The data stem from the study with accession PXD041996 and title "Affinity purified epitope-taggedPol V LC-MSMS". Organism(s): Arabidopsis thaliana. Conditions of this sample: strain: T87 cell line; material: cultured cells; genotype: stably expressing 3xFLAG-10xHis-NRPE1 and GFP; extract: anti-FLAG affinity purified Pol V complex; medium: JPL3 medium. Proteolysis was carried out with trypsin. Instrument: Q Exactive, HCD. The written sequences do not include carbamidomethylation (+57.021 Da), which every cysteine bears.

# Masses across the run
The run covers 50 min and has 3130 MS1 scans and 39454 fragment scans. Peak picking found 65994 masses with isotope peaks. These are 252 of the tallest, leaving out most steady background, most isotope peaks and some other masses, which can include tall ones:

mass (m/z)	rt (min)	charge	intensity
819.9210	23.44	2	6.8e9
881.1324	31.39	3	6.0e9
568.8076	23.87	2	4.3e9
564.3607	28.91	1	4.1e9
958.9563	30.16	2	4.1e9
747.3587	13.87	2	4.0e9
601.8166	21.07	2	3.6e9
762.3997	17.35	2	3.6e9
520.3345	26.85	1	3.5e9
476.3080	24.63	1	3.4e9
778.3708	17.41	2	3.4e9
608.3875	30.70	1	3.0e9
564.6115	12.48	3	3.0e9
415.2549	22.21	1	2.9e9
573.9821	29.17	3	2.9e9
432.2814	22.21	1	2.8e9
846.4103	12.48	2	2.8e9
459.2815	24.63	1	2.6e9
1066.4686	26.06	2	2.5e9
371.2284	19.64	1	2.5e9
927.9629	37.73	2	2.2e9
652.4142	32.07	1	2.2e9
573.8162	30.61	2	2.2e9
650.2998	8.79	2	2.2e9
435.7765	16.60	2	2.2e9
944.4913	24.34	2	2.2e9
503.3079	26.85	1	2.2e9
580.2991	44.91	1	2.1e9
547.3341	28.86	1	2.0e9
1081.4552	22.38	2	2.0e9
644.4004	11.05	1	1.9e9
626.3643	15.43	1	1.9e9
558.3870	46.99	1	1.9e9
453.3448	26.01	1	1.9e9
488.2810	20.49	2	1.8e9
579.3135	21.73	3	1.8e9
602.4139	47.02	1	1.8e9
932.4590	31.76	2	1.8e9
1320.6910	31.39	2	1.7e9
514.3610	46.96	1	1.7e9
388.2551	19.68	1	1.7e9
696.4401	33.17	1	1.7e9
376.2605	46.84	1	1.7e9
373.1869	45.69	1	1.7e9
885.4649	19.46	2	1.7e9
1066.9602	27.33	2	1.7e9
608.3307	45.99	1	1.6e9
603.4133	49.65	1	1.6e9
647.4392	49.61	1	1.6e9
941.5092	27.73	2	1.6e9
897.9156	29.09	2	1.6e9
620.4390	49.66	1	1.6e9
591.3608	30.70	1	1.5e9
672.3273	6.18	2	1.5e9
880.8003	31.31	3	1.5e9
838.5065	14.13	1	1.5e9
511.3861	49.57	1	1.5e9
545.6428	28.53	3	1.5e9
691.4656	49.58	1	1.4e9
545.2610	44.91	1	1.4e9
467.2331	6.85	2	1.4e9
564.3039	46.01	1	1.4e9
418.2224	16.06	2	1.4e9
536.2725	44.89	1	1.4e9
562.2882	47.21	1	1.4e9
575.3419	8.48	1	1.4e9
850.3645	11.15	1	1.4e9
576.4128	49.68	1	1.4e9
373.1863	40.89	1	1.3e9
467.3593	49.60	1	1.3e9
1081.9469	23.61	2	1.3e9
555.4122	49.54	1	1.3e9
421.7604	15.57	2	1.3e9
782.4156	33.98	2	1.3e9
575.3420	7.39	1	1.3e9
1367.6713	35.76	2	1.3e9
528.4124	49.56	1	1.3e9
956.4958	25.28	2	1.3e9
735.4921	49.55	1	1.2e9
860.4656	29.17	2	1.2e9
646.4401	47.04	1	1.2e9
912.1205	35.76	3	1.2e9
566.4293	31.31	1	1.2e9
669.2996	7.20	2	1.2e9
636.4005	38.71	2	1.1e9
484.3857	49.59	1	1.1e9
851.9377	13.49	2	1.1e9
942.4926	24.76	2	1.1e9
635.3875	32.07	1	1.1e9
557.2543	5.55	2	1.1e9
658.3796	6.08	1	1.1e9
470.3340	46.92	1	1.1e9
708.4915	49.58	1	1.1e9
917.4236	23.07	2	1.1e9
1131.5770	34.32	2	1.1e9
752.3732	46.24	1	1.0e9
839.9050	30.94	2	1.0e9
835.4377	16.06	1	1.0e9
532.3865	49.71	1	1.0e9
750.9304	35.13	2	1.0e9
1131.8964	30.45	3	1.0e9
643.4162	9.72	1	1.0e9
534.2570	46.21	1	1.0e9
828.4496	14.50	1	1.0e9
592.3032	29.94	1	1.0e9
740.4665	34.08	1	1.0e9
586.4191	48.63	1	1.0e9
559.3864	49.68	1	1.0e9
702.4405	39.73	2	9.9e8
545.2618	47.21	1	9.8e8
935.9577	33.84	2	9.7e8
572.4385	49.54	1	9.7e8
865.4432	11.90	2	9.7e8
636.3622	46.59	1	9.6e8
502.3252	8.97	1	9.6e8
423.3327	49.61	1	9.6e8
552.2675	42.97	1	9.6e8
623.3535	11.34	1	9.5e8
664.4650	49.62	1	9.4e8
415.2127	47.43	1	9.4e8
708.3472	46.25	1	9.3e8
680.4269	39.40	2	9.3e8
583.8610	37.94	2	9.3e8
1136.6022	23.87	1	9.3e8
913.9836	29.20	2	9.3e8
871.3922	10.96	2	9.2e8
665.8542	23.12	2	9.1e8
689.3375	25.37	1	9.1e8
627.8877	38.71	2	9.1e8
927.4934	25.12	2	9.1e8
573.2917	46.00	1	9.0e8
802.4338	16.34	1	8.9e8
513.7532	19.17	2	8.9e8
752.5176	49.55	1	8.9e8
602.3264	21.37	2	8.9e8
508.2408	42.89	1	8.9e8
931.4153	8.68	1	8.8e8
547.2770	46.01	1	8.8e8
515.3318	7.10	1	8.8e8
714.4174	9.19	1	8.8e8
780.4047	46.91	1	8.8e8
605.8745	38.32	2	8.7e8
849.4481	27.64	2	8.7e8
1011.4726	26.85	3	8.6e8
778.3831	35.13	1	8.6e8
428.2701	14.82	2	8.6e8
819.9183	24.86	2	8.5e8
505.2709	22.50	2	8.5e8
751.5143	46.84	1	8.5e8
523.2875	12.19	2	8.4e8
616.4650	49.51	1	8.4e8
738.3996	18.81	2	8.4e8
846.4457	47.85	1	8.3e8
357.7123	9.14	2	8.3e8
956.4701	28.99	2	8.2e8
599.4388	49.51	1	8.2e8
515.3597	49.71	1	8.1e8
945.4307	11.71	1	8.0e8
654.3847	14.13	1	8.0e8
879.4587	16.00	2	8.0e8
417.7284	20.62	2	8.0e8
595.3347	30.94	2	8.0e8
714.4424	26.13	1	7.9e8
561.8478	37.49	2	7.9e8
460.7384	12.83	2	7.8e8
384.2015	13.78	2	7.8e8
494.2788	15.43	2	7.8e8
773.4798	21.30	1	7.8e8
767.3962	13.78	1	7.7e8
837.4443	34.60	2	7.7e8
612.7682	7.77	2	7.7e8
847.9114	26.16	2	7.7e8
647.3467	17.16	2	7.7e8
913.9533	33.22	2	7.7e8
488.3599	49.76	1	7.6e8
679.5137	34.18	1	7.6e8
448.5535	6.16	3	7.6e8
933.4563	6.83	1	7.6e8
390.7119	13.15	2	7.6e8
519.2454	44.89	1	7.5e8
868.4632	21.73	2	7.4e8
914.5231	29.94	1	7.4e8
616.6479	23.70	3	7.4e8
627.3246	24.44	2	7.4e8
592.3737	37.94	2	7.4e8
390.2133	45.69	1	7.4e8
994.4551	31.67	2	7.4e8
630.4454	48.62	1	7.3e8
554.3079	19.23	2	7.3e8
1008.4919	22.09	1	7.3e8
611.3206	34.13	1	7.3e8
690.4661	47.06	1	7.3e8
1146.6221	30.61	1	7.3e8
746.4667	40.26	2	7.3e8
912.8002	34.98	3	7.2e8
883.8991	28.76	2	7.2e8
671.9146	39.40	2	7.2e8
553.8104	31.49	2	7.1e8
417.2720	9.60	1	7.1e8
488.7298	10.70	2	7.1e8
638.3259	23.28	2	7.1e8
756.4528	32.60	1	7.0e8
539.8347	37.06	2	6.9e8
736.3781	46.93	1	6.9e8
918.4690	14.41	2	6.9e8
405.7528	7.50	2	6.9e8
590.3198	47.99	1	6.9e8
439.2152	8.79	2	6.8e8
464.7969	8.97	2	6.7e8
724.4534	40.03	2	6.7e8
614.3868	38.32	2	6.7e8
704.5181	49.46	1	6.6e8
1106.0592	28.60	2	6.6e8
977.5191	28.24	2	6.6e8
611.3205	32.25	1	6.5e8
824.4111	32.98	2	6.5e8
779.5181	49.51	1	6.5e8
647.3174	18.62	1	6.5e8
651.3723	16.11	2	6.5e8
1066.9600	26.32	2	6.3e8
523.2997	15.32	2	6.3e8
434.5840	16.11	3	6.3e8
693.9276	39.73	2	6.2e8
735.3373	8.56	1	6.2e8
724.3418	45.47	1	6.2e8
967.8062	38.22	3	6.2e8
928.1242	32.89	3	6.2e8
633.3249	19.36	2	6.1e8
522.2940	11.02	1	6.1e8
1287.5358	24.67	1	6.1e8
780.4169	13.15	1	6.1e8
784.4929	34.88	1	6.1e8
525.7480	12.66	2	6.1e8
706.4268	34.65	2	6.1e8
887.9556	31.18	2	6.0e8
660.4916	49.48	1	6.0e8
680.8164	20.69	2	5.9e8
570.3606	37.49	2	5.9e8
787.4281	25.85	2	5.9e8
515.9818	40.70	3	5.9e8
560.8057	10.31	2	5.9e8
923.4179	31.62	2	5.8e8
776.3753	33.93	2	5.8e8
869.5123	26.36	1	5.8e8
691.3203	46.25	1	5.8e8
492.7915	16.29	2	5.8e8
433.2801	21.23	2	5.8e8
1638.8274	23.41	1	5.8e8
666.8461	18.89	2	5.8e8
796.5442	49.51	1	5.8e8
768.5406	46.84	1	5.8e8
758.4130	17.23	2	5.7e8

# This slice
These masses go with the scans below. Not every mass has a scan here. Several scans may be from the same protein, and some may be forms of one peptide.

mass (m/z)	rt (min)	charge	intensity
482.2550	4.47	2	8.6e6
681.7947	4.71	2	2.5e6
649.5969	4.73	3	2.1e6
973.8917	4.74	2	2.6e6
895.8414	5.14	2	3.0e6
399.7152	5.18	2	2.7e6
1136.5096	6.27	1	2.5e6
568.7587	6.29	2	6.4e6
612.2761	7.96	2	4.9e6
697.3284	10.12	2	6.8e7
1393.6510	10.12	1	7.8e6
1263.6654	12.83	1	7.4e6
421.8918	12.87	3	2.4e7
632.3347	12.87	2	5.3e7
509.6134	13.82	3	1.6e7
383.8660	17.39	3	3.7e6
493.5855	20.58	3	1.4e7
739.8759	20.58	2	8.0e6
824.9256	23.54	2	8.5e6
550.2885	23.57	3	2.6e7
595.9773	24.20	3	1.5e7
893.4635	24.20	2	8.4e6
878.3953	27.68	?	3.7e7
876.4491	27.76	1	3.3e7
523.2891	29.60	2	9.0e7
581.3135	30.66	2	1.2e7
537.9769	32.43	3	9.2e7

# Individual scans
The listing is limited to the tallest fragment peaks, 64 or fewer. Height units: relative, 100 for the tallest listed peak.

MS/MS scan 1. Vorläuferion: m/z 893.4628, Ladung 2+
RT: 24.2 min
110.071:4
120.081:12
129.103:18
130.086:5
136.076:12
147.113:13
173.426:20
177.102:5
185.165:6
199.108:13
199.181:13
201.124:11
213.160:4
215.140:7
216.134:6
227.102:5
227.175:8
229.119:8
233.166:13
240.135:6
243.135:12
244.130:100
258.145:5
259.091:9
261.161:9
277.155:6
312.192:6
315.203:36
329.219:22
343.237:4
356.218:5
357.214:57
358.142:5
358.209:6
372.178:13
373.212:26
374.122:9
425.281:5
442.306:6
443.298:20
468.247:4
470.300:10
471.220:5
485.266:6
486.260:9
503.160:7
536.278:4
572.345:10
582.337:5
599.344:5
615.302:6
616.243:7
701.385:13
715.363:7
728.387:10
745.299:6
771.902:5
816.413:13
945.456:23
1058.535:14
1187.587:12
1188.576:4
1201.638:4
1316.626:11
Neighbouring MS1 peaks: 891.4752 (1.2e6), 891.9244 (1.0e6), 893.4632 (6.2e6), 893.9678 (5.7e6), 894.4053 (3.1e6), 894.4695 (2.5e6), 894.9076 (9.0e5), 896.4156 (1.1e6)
Likeliest peptide: SGVIIEEIEDEEKPAK - very high
Labelled peaks:
- 147.113: y1
- 315.203: y3
- 443.298: y4
- 572.345: y5
- 701.385: y6
- 816.413: y7
- 945.456: y8
- 1058.535: y9
- 1187.587: y10
- 1316.626: y11
- 715.363: y12 2+
- 771.902: y13 2+
- 244.130: b3
- 357.214: b4
- 470.300: b5
- 599.344: b6
- 728.387: b7
- 129.103: y1-H2O
- 130.086: y1-NH3
- 201.124: y2-NH3
- 216.134: a3
- 329.219: a4
- 442.306: a5
- 185.165: internal-VI-CO
- 199.181: internal-II-CO
- 213.160: internal-VI
- 215.140: internal-IE-CO
- 227.175: internal-II
- 240.135: internal-EK-H2O
- 243.135: internal-IE
- 258.145: internal-EK
- 259.091: internal-EE
- 356.218: internal-IIE
- 372.178: internal-IEE
- 374.122: internal-EDE
- 485.266: internal-IIEE
- 503.160: internal-EDEE

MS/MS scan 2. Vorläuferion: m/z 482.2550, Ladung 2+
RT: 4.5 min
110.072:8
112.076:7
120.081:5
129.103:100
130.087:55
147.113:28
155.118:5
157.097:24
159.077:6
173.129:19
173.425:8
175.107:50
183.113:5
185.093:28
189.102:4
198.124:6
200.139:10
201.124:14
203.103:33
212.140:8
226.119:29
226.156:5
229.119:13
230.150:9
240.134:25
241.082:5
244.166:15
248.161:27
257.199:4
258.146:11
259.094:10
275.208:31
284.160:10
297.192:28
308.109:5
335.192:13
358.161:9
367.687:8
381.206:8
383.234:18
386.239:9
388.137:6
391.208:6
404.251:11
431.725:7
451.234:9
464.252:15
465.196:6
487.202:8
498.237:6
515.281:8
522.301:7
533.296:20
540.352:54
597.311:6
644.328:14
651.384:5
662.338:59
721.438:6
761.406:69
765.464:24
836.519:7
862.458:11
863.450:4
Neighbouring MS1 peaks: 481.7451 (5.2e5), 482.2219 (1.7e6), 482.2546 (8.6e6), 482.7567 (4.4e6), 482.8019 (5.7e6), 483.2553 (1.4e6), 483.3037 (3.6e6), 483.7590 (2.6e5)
Likeliest peptide: TTVEEEKK - very high
Labelled peaks:
- 147.113: y1
- 275.208: y2
- 404.251: y3
- 533.296: y4
- 662.338: y5
- 761.406: y6
- 381.206: y6 2+
- 862.458: y7
- 431.725: y7 2+
- 203.103: b2
- 129.103: y1-H2O
- 130.087: y1-NH3
- 257.199: y2-H2O
- 386.239: y3-H2O
- 515.281: y4-H2O
- 258.146: y4-H2O 2+
- 644.328: y5-H2O
- 185.093: b2-H2O
- 284.160: b3-H2O
- 175.107: a2
- 173.129: internal-TV-CO
- 183.113: internal-TV-H2O
- 201.124: internal-TV
- 229.119: internal-VE
- 241.082: internal-EE-H2O
- 259.094: internal-EE
- 358.161: internal-VEE
- 388.137: internal-EEE
- 487.202: internal-VEEE
Looks chimeric with: KAPQPAKPK [z=2] - b2 200.139, y2 244.166, b3 297.192, b5 522.301, y5 540.352, b7 721.438, y7 765.464

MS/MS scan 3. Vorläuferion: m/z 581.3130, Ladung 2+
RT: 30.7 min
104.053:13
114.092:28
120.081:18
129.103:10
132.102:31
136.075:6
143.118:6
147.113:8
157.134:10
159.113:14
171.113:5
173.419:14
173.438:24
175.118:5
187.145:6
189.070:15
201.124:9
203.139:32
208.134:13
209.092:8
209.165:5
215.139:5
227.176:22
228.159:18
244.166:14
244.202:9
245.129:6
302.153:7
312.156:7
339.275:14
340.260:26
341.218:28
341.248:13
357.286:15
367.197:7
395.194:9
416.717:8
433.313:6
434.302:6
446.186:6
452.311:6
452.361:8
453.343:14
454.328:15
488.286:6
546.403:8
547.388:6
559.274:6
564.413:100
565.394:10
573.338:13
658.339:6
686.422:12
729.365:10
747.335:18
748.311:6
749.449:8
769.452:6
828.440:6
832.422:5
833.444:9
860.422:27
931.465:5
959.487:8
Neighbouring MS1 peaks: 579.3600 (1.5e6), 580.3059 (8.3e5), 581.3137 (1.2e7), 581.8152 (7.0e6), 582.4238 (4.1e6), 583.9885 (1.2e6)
Likeliest peptide: MGLSDKDIVAL - very high
Labelled peaks:
- 132.102: y1
- 203.139: y2
- 189.070: b2
- 302.153: b3
- 747.335: b7
- 860.422: b8
- 959.487: b9
- 114.092: y1-H2O
- 832.422: a8
- 104.053: immonium M

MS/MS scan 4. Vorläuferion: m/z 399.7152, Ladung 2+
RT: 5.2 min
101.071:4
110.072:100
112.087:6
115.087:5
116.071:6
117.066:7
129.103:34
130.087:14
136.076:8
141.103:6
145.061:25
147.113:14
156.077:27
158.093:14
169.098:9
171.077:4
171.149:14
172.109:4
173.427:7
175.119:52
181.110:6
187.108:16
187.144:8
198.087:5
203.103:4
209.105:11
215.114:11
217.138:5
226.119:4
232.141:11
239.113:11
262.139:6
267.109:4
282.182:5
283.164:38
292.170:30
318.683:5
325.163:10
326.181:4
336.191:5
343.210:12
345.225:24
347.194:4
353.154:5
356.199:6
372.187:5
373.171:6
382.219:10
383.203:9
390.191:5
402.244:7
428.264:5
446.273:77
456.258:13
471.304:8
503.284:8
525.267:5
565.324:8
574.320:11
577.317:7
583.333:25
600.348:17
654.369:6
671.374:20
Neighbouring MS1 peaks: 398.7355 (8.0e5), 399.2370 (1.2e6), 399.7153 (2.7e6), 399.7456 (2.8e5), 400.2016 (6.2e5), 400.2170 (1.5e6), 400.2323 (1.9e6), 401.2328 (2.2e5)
Likeliest peptide: SGAHTLGR - very high
Labelled peaks:
- 175.119: y1
- 232.141: y2
- 345.225: y3
- 446.273: y4
- 583.333: y5
- 292.170: y5 2+
- 654.369: y6
- 356.199: y7 2+
- 145.061: b2
- 353.154: b4
- 158.093: y1-NH3
- 215.114: y2-NH3
- 428.264: y4-H2O
- 565.324: y5-H2O
- 283.164: y5-H2O 2+
- 318.683: y6-H2O 2+
- 347.194: y7-H2O 2+
- 198.087: b3-H2O
- 117.066: a2
- 325.163: a4
- 181.110: internal-AH-CO
- 209.105: internal-AH
- 239.113: internal-HT
- 110.072: immonium H
- 112.087: immonium R-NH3

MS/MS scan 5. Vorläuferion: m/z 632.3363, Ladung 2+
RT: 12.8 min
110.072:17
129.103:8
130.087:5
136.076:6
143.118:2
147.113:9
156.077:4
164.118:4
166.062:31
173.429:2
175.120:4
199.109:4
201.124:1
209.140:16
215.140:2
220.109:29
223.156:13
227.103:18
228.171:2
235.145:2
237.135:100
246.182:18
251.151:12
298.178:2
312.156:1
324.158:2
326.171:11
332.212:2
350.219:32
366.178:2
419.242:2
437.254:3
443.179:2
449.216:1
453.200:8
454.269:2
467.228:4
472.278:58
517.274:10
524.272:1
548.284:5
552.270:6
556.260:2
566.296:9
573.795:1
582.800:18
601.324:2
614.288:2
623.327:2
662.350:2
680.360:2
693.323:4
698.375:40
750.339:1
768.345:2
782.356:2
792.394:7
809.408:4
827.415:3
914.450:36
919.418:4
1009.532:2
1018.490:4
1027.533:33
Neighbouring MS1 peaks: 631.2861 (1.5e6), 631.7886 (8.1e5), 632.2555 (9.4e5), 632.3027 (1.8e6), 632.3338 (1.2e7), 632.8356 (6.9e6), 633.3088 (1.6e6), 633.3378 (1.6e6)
Likeliest peptide: VHISEPEPEVK - very high
Labelled peaks:
- 147.113: y1
- 246.182: y2
- 472.278: y4
- 601.324: y5
- 698.375: y6
- 827.415: y7
- 914.450: y8
- 1027.533: y9
- 582.800: y10 2+
- 237.135: b2
- 350.219: b3
- 437.254: b4
- 566.296: b5
- 792.394: b7
- 1018.490: b9
- 129.103: y1-H2O
- 130.087: y1-NH3
- 228.171: y2-H2O
- 454.269: y4-H2O
- 680.360: y6-H2O
- 809.408: y7-H2O
- 449.216: y8-NH3 2+
- 1009.532: y9-H2O
- 573.795: y10-H2O 2+
- 332.212: b3-H2O
- 419.242: b4-H2O
- 548.284: b5-H2O
- 209.140: a2
- 623.327: precursor-H2O 2+
- 199.109: internal-EP-CO
- 201.124: internal-IS
- 223.156: internal-HI-CO
- 227.103: internal-EP
- 251.151: internal-HI
- 324.158: internal-PEP
- 326.171: internal-PEV
- 443.179: internal-SEPE
- 453.200: internal-EPEP
- 467.228: internal-HISE
- 552.270: internal-PEPEV
- 110.072: immonium H

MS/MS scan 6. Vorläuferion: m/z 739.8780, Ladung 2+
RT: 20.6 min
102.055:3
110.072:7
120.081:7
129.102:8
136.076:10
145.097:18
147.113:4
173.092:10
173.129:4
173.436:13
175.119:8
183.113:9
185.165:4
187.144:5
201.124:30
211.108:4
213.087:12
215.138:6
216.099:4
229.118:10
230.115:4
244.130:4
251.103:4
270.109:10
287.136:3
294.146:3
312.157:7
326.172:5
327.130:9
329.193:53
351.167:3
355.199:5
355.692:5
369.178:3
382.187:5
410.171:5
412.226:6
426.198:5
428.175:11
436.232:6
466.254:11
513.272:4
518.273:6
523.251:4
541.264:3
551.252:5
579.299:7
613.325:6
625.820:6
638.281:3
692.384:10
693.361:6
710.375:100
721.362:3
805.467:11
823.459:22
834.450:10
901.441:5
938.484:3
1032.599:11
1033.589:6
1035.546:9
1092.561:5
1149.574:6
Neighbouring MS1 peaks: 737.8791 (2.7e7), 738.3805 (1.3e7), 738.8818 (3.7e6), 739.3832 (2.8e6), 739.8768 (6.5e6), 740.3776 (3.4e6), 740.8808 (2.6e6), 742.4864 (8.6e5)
Likeliest peptide: EVTGGPDIPFHPGR - very high
Labelled peaks:
- 175.119: y1
- 329.193: y3
- 466.254: y4
- 613.325: y5
- 710.375: y6
- 823.459: y7
- 938.484: y8
- 1035.546: y9
- 518.273: y9 2+
- 1092.561: y10
- 1149.574: y11
- 625.820: y12 2+
- 229.118: b2
- 541.264: b6
- 211.108: b2-H2O
- 312.157: b3-H2O
- 369.178: b4-H2O
- 426.198: b5-H2O
- 523.251: b6-H2O
- 638.281: b7-H2O
- 102.055: a1
- 201.124: a2
- 513.272: a6
- 213.087: internal-PD
- 216.099: internal-TGG
- 270.109: internal-GPD
- 326.172: internal-PDI
- 327.130: internal-GGPD
- 382.187: internal-PFH
- 110.072: immonium H
- 120.081: immonium F

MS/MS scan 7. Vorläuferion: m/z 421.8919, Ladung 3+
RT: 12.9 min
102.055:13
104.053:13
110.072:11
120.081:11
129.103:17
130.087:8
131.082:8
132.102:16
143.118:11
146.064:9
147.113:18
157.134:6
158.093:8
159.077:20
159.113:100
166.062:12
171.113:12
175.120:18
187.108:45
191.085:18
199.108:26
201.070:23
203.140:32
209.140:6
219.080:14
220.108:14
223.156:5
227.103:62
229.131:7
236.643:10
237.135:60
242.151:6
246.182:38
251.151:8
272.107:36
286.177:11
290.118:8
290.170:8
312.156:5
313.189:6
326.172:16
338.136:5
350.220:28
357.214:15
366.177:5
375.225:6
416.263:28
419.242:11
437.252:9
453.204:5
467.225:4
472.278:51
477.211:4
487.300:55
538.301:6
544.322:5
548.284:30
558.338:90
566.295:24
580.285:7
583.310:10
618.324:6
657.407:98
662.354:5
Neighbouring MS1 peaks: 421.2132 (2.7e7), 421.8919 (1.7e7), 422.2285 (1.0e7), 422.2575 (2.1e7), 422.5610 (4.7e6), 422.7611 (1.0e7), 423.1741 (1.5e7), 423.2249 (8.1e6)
The same neutral mass as scan 5, at another charge and at about the same time. Recurring here: that scan's b2, b3, b4, b5, y1, y2 and y4.
Likeliest peptide: VHISEPEPEVK - very high
Labelled peaks:
- 147.113: y1
- 246.182: y2
- 375.225: y3
- 472.278: y4
- 236.643: y4 2+
- 237.135: b2
- 350.220: b3
- 437.252: b4
- 566.295: b5
- 129.103: y1-H2O
- 130.087: y1-NH3
- 357.214: y3-H2O
- 583.310: y5-H2O
- 419.242: b4-H2O
- 548.284: b5-H2O
- 209.140: a2
- 538.301: a5
- 326.172: internal-PEV
- 467.225: internal-HISE
- 102.055: immonium E
- 110.072: immonium H

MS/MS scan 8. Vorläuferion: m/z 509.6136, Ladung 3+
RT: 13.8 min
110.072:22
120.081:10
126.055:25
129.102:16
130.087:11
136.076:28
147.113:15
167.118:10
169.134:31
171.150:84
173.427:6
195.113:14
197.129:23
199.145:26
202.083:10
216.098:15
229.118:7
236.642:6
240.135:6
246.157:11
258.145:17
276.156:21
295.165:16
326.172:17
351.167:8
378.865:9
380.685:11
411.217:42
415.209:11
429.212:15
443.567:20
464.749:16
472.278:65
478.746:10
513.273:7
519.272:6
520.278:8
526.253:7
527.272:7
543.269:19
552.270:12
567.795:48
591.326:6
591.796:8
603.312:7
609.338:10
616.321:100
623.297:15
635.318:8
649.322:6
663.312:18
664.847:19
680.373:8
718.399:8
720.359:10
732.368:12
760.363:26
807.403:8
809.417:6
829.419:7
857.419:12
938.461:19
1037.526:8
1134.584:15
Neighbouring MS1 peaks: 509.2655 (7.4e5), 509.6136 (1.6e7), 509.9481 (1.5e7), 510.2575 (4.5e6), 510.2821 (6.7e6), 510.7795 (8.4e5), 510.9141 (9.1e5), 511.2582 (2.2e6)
Likeliest peptide: VVPPPVEEAHPVEK - very high
Labelled peaks:
- 147.113: y1
- 276.156: y2
- 472.278: y4
- 236.642: y4 2+
- 609.338: y5
- 680.373: y6
- 809.417: y7
- 938.461: y8
- 1037.526: y9
- 519.272: y9 2+
- 1134.584: y10
- 567.795: y10 2+
- 616.321: y11 2+
- 411.217: y11 3+
- 664.847: y12 2+
- 443.567: y12 3+
- 199.145: b2
- 129.102: y1-H2O
- 130.087: y1-NH3
- 258.145: y2-H2O
- 591.326: y5-H2O
- 171.150: a2
- 167.118: internal-PP-CO
- 169.134: internal-VP-CO
- 195.113: internal-PP
- 197.129: internal-VP
- 229.118: internal-VE
- 326.172: internal-PVE
- 520.278: internal-PPPVE
- 526.253: internal-PVEEA
- 552.270: internal-PPVEE
- 649.322: internal-PPPVEE
- 663.312: internal-PVEEAH
- 110.072: immonium H

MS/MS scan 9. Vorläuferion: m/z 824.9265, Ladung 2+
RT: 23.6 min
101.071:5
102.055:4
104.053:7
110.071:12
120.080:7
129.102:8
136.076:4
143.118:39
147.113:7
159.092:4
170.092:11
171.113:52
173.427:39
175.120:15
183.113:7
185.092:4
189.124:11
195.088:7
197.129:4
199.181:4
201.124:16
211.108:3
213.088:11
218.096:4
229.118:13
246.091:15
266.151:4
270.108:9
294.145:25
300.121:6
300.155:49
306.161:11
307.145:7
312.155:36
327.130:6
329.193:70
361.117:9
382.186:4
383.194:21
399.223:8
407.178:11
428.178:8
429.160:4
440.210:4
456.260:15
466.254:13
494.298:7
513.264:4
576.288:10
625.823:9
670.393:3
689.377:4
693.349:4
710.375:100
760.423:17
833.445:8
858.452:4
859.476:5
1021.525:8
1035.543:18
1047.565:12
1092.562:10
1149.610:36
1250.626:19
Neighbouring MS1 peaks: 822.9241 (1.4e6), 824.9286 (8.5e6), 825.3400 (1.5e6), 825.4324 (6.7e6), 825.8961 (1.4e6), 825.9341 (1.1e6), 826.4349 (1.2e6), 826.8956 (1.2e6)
Compared with scan 6, this peptide measures about 170.10 Da heavier. Recurring here: scan 6's y1, y3, y4, y6, y9, y10 and y12 2+. Shifted by that mass: scan 6's b2 to 399.223 (b4 here).
Likeliest peptide: AVEVTGGPDIPFHPGR - very high
Labelled peaks:
- 175.120: y1
- 329.193: y3
- 466.254: y4
- 710.375: y6
- 1035.543: y9
- 1092.562: y10
- 1250.626: y12
- 625.823: y12 2+
- 171.113: b2
- 300.155: b3
- 399.223: b4
- 693.349: b8-H2O
- 143.118: a2
- 183.113: internal-VT-H2O
- 185.092: internal-PD-CO
- 201.124: internal-VT
- 211.108: internal-VE-H2O
- 213.088: internal-PD
- 229.118: internal-VE
- 270.108: internal-GPD
- 327.130: internal-GGPD
- 382.186: internal-PFH
- 383.194: internal-GPDI
- 102.055: immonium E
- 110.071: immonium H
- 120.080: immonium F

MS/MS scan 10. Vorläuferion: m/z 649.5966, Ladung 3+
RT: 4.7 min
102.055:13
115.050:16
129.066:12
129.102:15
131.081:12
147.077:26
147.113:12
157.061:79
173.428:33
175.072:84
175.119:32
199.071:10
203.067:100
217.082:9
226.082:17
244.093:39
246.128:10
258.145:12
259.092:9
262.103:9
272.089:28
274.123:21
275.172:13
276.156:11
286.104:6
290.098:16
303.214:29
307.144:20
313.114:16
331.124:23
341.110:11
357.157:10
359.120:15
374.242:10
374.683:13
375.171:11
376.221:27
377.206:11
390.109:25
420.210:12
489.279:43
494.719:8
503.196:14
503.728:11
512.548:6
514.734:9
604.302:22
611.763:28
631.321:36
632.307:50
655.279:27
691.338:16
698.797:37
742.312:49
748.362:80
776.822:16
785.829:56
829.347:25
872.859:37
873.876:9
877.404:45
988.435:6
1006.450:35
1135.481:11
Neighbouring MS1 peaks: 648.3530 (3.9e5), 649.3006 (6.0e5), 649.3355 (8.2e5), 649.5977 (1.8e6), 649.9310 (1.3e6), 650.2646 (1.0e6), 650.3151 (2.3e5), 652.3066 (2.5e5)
Likeliest peptide: SDSSSSSSSEEEGSDGEKR - very high
Labelled peaks:
- 175.119: y1
- 303.214: y2
- 489.279: y4
- 604.302: y5
- 691.338: y6
- 748.362: y7
- 374.683: y7 2+
- 877.404: y8
- 1006.450: y9
- 503.728: y9 2+
- 1135.481: y10
- 611.763: y11 2+
- 655.279: y12 2+
- 698.797: y13 2+
- 742.312: y14 2+
- 785.829: y15 2+
- 829.347: y16 2+
- 872.859: y17 2+
- 203.067: b2
- 290.098: b3
- 988.435: y9-H2O
- 494.719: y9-H2O 2+
- 776.822: y15-H2O 2+
- 272.089: b3-H2O
- 359.120: b4-H2O
- 175.072: a2
- 262.103: a3
- 199.071: internal-SE-H2O
- 217.082: internal-SE
- 258.145: internal-EK
- 259.092: internal-EE
- 102.055: immonium E

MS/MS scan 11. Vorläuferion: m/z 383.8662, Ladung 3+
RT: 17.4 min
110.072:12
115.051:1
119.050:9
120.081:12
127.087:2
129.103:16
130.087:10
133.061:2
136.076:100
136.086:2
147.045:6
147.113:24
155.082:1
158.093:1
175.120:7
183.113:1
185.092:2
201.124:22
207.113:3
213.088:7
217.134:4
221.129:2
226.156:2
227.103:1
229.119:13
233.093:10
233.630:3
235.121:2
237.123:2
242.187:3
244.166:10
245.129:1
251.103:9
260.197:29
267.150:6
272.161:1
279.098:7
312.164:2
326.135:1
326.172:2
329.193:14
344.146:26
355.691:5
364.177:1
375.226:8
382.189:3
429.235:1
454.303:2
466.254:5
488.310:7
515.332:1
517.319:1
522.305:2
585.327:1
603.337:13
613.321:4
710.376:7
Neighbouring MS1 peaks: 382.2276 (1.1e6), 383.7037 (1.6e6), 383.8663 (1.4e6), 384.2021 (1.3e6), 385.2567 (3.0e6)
Compared with scan 6, the neutral mass is about 329.16 Da lighter. Shared peaks include that scan's y1, y3, y4, y5 and y6.
Likeliest peptide: GGPDIPFHPGR - high
Labelled peaks:
- 175.120: y1
- 329.193: y3
- 466.254: y4
- 233.630: y4 2+
- 613.321: y5
- 710.376: y6
- 355.691: y6 2+
- 115.051: b2
- 158.093: y1-NH3
- 312.164: y3-NH3
- 110.072: immonium H
- 120.081: immonium F

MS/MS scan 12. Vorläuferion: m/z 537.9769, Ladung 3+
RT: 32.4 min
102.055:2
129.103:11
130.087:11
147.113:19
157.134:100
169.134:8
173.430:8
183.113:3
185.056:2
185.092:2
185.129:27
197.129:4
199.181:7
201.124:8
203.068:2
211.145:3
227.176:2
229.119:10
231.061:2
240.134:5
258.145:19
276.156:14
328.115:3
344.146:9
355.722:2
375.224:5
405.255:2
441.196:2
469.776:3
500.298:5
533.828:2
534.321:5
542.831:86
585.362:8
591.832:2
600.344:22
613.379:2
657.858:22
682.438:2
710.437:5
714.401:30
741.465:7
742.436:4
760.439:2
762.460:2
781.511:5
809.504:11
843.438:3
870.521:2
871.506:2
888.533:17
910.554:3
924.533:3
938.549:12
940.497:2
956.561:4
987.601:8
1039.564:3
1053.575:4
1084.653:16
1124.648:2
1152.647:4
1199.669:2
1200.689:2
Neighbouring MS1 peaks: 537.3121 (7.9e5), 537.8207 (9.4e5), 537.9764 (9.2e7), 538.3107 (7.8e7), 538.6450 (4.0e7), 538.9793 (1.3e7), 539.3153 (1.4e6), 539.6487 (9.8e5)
Likeliest peptide: ALLDDPVFRPLVEK - very high
Labelled peaks:
- 147.113: y1
- 276.156: y2
- 375.224: y3
- 585.362: y5
- 741.465: y6
- 888.533: y7
- 987.601: y8
- 1084.653: y9
- 542.831: y9 2+
- 600.344: y10 2+
- 657.858: y11 2+
- 714.401: y12 2+
- 185.129: b2
- 129.103: y1-H2O
- 130.087: y1-NH3
- 258.145: y2-H2O
- 870.521: y7-H2O
- 871.506: y7-NH3
- 533.828: y9-H2O 2+
- 534.321: y9-NH3 2+
- 591.832: y10-NH3 2+
- 157.134: a2
- 169.134: internal-PV-CO
- 197.129: internal-PV
- 199.181: internal-LL-CO
- 201.124: internal-LD-CO
- 203.068: internal-DD-CO
- 211.145: internal-PL
- 227.176: internal-LL
- 229.119: internal-LD
- 231.061: internal-DD
- 328.115: internal-DDP
- 344.146: internal-LDD
- 441.196: internal-LDDP
- 500.298: internal-PVFR
- 710.437: internal-PVFRPL
- 102.055: immonium E

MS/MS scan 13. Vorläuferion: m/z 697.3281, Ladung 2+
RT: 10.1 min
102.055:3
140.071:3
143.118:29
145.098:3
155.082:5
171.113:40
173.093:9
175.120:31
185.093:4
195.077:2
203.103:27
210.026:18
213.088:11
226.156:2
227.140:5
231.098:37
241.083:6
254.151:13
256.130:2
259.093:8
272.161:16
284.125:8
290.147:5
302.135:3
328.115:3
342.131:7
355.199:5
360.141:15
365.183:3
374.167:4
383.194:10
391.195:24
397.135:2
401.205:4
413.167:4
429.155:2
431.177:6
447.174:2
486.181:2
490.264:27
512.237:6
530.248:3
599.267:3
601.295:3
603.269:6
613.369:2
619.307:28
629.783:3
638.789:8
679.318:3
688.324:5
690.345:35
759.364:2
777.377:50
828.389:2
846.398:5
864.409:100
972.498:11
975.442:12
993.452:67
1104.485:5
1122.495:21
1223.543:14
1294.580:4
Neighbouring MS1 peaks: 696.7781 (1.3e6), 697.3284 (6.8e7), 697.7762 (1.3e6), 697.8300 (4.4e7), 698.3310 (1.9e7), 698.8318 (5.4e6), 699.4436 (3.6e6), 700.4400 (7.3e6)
Likeliest peptide: VATEESSAEVTDR - very high
Labelled peaks:
- 175.120: y1
- 290.147: y2
- 391.195: y3
- 490.264: y4
- 619.307: y5
- 690.345: y6
- 777.377: y7
- 864.409: y8
- 993.452: y9
- 1122.495: y10
- 1223.543: y11
- 1294.580: y12
- 171.113: b2
- 272.161: b3
- 401.205: b4
- 530.248: b5
- 374.167: y3-NH3
- 601.295: y5-H2O
- 759.364: y7-H2O
- 846.398: y8-H2O
- 975.442: y9-H2O
- 603.269: y11-H2O 2+
- 638.789: y12-H2O 2+
- 254.151: b3-H2O
- 383.194: b4-H2O
- 512.237: b5-H2O
- 599.267: b6-H2O
- 143.118: a2
- 688.324: precursor-H2O 2+
- 145.098: internal-AT-CO
- 155.082: internal-AT-H2O
- 173.093: internal-AT
- 203.103: internal-TE-CO
- 213.088: internal-TE-H2O
- 231.098: internal-TE
- 241.083: internal-EE-H2O
- 259.093: internal-EE
- 284.125: internal-ATE-H2O
- 302.135: internal-ATE
- 342.131: internal-TEE-H2O
- 360.141: internal-TEE
- 431.177: internal-ATEE
- 447.174: internal-TEES
- 102.055: immonium E

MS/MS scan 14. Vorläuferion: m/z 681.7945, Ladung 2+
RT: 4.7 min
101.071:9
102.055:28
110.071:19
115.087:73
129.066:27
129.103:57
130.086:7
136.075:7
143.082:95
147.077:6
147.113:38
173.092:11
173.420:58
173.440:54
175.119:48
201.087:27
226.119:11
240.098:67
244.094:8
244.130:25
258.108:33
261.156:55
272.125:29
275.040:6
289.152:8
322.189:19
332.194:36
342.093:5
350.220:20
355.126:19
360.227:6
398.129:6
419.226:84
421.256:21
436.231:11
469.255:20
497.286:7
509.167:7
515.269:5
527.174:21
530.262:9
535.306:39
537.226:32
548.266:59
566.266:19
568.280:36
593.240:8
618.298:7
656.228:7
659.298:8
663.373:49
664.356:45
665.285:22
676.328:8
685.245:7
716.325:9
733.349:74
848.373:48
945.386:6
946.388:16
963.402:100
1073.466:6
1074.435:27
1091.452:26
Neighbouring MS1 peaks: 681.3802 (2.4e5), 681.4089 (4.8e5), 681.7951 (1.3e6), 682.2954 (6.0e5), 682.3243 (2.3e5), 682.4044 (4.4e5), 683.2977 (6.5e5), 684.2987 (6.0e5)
Likeliest peptide: AAEQDDGQESANK - very high
Labelled peaks:
- 147.113: y1
- 261.156: y2
- 332.194: y3
- 419.226: y4
- 548.266: y5
- 676.328: y6
- 733.349: y7
- 848.373: y8
- 963.402: y9
- 1091.452: y10
- 143.082: b2
- 272.125: b3
- 129.103: y1-H2O
- 130.086: y1-NH3
- 530.262: y5-H2O
- 659.298: y6-NH3
- 716.325: y7-NH3
- 945.386: y9-H2O
- 1074.435: y10-NH3
- 537.226: y10-H2O 2+
- 115.087: a2
- 244.130: a3
- 173.092: internal-AE-CO
- 201.087: internal-AE
- 240.098: internal-EQ-H2O
- 244.094: internal-QD
- 258.108: internal-EQ
- 101.071: immonium Q
- 102.055: immonium E

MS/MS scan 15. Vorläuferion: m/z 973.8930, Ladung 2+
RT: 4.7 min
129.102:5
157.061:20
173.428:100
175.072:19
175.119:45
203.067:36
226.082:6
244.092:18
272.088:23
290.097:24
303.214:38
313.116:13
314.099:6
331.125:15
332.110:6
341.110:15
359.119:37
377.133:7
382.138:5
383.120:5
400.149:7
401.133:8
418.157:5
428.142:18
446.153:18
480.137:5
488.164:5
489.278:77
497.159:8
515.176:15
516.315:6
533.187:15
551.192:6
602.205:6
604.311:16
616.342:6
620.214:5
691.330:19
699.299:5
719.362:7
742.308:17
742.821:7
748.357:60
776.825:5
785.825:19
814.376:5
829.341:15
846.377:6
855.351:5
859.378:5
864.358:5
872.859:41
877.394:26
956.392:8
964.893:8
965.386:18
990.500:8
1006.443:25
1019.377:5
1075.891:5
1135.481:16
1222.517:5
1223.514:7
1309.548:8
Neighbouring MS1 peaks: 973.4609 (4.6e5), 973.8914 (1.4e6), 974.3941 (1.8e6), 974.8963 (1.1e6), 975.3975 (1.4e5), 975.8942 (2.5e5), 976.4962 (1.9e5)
Same neutral mass as scan 10, in a different charge state and at about the same time. Shared peaks include that scan's y7, y8, y9, y10, y14 2+, y15 2+, y16 2+ and y17 2+.
Likeliest peptide: SDSSSSSSSEEEGSDGEKR - very high
Labelled peaks:
- 175.119: y1
- 303.214: y2
- 489.278: y4
- 604.311: y5
- 691.330: y6
- 748.357: y7
- 877.394: y8
- 1006.443: y9
- 1135.481: y10
- 1222.517: y11
- 1309.548: y12
- 742.308: y14 2+
- 785.825: y15 2+
- 829.341: y16 2+
- 872.859: y17 2+
- 203.067: b2
- 290.097: b3
- 377.133: b4
- 551.192: b6
- 859.378: y8-H2O
- 776.825: y15-H2O 2+
- 272.088: b3-H2O
- 359.119: b4-H2O
- 446.153: b5-H2O
- 533.187: b6-H2O
- 620.214: b7-H2O
- 175.072: a2
- 964.893: precursor-H2O 2+
- 965.386: precursor-H2O 2+ 13C
- 1223.514: y11 13C

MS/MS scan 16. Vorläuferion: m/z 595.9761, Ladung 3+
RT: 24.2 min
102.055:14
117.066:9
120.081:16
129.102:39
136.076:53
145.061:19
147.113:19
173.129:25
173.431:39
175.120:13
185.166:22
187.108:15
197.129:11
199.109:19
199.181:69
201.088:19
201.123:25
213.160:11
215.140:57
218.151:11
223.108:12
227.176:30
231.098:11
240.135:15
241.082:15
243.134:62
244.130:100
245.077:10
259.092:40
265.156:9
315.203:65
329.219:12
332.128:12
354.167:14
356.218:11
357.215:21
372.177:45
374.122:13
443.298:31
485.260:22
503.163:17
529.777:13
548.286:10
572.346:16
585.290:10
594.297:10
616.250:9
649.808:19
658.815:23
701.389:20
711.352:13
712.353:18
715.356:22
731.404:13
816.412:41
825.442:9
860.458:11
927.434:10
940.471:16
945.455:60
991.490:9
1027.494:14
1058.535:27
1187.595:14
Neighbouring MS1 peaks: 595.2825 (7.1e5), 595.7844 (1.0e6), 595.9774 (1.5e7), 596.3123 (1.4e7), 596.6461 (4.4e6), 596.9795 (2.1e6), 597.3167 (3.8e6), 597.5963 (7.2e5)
The same neutral mass as scan 1, in a different charge state and at about the same time. The peaks in common include scan 1's y4, y5, y6, y7, y8, y9, y10 and y12 2+.
Likeliest peptide: SGVIIEEIEDEEKPAK - very high
Labelled peaks:
- 147.113: y1
- 218.151: y2
- 315.203: y3
- 443.298: y4
- 572.346: y5
- 701.389: y6
- 816.412: y7
- 945.455: y8
- 1058.535: y9
- 529.777: y9 2+
- 1187.595: y10
- 594.297: y10 2+
- 658.815: y11 2+
- 715.356: y12 2+
- 145.061: b2
- 244.130: b3
- 357.215: b4
- 129.102: y1-H2O
- 201.123: y2-NH3
- 927.434: y8-H2O
- 585.290: y10-H2O 2+
- 649.808: y11-H2O 2+
- 117.066: a2
- 329.219: a4
- 354.167: internal-IEE-H2O
- 356.218: internal-IIE
- 372.177: internal-IEE
- 374.122: internal-EDE
- 485.260: internal-IIEE
- 503.163: internal-EDEE
- 102.055: immonium E

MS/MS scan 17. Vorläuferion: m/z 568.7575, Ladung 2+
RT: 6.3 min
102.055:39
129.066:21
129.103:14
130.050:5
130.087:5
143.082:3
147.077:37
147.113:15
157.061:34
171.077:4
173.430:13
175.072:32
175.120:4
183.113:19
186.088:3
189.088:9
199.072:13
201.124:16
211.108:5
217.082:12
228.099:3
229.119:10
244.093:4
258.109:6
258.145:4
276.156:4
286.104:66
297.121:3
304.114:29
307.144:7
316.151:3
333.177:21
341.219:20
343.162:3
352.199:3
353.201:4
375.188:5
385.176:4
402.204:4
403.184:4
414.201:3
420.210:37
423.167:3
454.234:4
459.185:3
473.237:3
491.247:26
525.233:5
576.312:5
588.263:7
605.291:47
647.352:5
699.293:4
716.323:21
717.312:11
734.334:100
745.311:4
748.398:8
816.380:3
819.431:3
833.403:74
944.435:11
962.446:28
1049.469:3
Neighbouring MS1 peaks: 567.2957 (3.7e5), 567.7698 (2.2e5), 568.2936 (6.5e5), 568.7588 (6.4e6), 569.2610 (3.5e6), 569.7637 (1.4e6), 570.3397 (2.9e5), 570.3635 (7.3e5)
Likeliest peptide: SSEVENASGEK - very high
Labelled peaks:
- 147.113: y1
- 276.156: y2
- 333.177: y3
- 420.210: y4
- 491.247: y5
- 605.291: y6
- 734.334: y7
- 833.403: y8
- 962.446: y9
- 1049.469: y10
- 175.072: b2
- 304.114: b3
- 403.184: b4
- 717.312: b7
- 129.103: y1-H2O
- 130.087: y1-NH3
- 258.145: y2-H2O
- 316.151: y3-NH3
- 402.204: y4-H2O
- 473.237: y5-H2O
- 588.263: y6-NH3
- 716.323: y7-H2O
- 816.380: y8-NH3
- 944.435: y9-H2O
- 157.061: b2-H2O
- 286.104: b3-H2O
- 385.176: b4-H2O
- 699.293: b7-H2O
- 147.077: a2
- 375.188: a4
- 186.088: internal-NA
- 189.088: internal-SE-CO
- 199.072: internal-SE-H2O
- 201.124: internal-EV-CO
- 211.108: internal-EV-H2O
- 217.082: internal-SE
- 229.119: internal-EV
- 244.093: internal-EN
- 343.162: internal-VEN
- 414.201: internal-VENA
- 102.055: immonium E

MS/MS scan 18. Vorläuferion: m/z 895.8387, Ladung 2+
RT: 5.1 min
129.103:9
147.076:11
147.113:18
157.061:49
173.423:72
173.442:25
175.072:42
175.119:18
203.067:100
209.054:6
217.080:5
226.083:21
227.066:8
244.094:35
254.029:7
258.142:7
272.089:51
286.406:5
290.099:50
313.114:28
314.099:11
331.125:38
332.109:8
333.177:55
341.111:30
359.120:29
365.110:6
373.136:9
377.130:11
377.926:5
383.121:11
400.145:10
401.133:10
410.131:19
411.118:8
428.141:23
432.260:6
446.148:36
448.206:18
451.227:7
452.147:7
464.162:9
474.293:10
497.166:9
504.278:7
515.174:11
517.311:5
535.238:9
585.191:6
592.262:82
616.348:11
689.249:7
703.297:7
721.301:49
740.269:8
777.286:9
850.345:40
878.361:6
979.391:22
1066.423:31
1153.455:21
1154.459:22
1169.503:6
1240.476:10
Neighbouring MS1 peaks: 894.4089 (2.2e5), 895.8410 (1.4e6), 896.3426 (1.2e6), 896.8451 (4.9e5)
Against scan 10, the neutral mass is about 156.11 Da lighter. Recurring here: scan 10's b2 and b3. Moved by the same mass: scan 10's y2 to 147.113 (y1 here), y4 to 333.177 (y3 here), y5 to 448.206 (y4 here), y6 to 535.238 (y5 here), y7 to 592.262 (y6 here).
Likeliest peptide: SDSSSSSSSEEEGSDGEK - very high
Labelled peaks:
- 147.113: y1
- 333.177: y3
- 448.206: y4
- 535.238: y5
- 592.262: y6
- 721.301: y7
- 850.345: y8
- 979.391: y9
- 1066.423: y10
- 1153.455: y11
- 1240.476: y12
- 203.067: b2
- 290.099: b3
- 377.130: b4
- 464.162: b5
- 129.103: y1-H2O
- 258.142: y2-H2O
- 703.297: y7-H2O
- 272.089: b3-H2O
- 359.120: b4-H2O
- 446.148: b5-H2O
- 175.072: a2
- 1154.459: y11 13C

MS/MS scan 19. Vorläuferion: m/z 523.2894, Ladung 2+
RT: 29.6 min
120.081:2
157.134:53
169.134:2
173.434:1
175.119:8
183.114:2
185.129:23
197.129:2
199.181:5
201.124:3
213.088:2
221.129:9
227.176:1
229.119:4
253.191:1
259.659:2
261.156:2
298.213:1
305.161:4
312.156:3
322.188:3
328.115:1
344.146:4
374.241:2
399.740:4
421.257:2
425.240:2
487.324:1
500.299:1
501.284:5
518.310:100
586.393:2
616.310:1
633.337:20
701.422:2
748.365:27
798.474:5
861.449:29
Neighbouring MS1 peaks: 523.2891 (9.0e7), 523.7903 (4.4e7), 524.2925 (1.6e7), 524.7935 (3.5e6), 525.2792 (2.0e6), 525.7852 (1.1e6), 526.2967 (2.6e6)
Against scan 12, this peptide measures about 566.34 Da lighter. The peaks in common include that scan's b2. Moved by the same mass, divided by the ion's charge: scan 12's y6 to 175.119 (y1 here), y7 to 322.188 (y2 here), y8 to 421.257 (y3 here), y9 to 518.310 (y4 here), y9 2+ to 259.659 (y4 2+ here).
Likeliest peptide: ALLDDPVFR - very high
Labelled peaks:
- 175.119: y1
- 322.188: y2
- 421.257: y3
- 518.310: y4
- 259.659: y4 2+
- 633.337: y5
- 748.365: y6
- 861.449: y7
- 185.129: b2
- 298.213: b3
- 305.161: y2-NH3
- 500.299: y4-H2O
- 501.284: y4-NH3
- 616.310: y5-NH3
- 157.134: a2
- 169.134: internal-PV-CO
- 197.129: internal-PV
- 199.181: internal-LL-CO
- 201.124: internal-LD-CO
- 213.088: internal-DP
- 227.176: internal-LL
- 229.119: internal-LD
- 312.156: internal-DPV
- 328.115: internal-DDP
- 344.146: internal-LDD
- 120.081: immonium F

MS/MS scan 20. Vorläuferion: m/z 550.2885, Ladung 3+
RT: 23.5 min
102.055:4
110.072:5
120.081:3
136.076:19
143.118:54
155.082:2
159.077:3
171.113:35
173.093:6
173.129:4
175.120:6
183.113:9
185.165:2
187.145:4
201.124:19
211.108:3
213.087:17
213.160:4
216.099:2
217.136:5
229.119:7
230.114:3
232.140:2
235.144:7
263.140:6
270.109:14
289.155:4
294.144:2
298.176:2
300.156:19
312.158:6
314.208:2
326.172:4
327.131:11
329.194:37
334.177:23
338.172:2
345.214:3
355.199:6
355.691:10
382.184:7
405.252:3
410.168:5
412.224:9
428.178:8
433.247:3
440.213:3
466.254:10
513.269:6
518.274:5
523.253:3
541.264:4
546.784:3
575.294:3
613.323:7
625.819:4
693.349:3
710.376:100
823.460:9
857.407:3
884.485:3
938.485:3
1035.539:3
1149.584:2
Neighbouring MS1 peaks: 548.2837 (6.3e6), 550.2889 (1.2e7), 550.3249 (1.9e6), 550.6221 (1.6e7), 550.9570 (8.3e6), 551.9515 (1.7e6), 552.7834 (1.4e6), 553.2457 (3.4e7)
The same neutral mass as scan 9, at another charge and at about the same time. Recurring here: scan 9's b2, b3, y1, y3, y4, y6, y9 and y12 2+.
Likeliest peptide: AVEVTGGPDIPFHPGR - very high
Labelled peaks:
- 175.120: y1
- 232.140: y2
- 329.194: y3
- 466.254: y4
- 613.323: y5
- 710.376: y6
- 355.691: y6 2+
- 823.460: y7
- 938.485: y8
- 1035.539: y9
- 518.274: y9 2+
- 546.784: y10 2+
- 1149.584: y11
- 575.294: y11 2+
- 625.819: y12 2+
- 171.113: b2
- 300.156: b3
- 143.118: a2
- 155.082: internal-GP
- 159.077: internal-TG
- 173.129: internal-VT-CO
- 183.113: internal-VT-H2O
- 201.124: internal-VT
- 211.108: internal-VE-H2O
- 213.087: internal-PD
- 216.099: internal-TGG
- 229.119: internal-VE
- 270.109: internal-GPD
- 326.172: internal-PDI
- 327.131: internal-GGPD
- 102.055: immonium E
- 110.072: immonium H
- 120.081: immonium F

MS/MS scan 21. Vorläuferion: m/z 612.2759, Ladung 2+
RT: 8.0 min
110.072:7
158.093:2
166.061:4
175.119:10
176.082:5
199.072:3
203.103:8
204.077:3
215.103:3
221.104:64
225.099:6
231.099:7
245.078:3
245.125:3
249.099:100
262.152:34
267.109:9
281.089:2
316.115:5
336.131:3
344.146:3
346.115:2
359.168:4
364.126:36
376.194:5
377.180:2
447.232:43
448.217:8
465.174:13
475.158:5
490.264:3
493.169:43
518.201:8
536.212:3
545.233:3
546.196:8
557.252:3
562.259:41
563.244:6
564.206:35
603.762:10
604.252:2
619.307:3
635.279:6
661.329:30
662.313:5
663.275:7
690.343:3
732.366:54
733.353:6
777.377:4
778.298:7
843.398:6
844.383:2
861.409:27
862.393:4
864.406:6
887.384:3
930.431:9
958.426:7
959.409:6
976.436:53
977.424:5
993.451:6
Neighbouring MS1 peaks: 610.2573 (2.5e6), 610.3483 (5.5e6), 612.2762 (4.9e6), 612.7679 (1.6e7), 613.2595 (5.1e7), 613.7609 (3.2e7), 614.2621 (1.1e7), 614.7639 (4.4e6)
Compared with scan 13, the neutral mass is about 170.10 Da lighter. The peaks in common include scan 13's y1, y4, y5, y6, y7, y8 and y9. Moved by the same mass: scan 13's b4 to 231.099 (b2 here).
Likeliest peptide: TEESSAEVTDR - moderate
Labelled peaks:
- 175.119: y1
- 490.264: y4
- 619.307: y5
- 690.343: y6
- 777.377: y7
- 864.406: y8
- 993.451: y9
- 231.099: b2
- 158.093: y1-NH3
- 203.103: a2
- 603.762: precursor-NH3 2+

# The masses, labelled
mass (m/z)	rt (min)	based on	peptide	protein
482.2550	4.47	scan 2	TTVEEEKK	ERD14
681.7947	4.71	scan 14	AAEQDDGQESANK	FKBP53
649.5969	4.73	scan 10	SDSSSSSSSEEEGSDGEKR	ERD14
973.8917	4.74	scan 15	SDSSSSSSSEEEGSDGEKR	ERD14
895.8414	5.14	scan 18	SDSSSSSSSEEEGSDGEK	ERD14
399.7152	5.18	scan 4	SGAHTLGR	APX1 (or a close relative)
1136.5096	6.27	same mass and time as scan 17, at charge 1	SSEVENASGEK	FKBP53
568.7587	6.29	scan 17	SSEVENASGEK	FKBP53
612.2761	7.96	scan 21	TEESSAEVTDR (uncertain)	ERD14, if the peptide is right
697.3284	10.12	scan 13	VATEESSAEVTDR	ERD14
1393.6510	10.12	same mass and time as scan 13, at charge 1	VATEESSAEVTDR	ERD14
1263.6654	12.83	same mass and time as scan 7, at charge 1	VHISEPEPEVK	ERD14
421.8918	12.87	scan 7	VHISEPEPEVK	ERD14
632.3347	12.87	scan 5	VHISEPEPEVK	ERD14
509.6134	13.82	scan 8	VVPPPVEEAHPVEK	ERD14
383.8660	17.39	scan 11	GGPDIPFHPGR	APX1
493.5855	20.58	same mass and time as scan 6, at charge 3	EVTGGPDIPFHPGR	APX1
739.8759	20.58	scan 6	EVTGGPDIPFHPGR	APX1
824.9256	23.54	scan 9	AVEVTGGPDIPFHPGR	APX1
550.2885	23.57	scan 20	AVEVTGGPDIPFHPGR	APX1
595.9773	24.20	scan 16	SGVIIEEIEDEEKPAK	FKBP53
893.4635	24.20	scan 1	SGVIIEEIEDEEKPAK	FKBP53
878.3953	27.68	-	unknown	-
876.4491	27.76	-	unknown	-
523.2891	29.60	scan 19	ALLDDPVFR	APX1
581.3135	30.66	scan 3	MGLSDKDIVAL	APX1 (or a close relative)
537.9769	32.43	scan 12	ALLDDPVFRPLVEK	APX1

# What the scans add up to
- Scans 1, 14, 16 and 17: 3 peptides of Peptidyl-prolyl cis-trans isomerase FKBP53 (FKBP53, Q93ZG9). These scans cover residues 158-173, 224-234 and 252-264 of its 477 residues.
- Scans 2, 5, 7, 8, 10, 13, 15 and 18: 6 peptides of Dehydrin ERD14 (ERD14, P42763). These scans cover residues 16-28, 56-66, 77-95, 144-157 and 175-182 of its 185 residues. Scan 21 may belong here too.
- Scans 3, 4, 6, 9, 11, 12, 19 and 20: 7 peptides of L-ascorbate peroxidase 1, cytosolic (APX1, Q05431). These scans cover residues 104-119, 149-167 and 210-223 of its 250 residues. 2 of the peptides could also come from a close relative.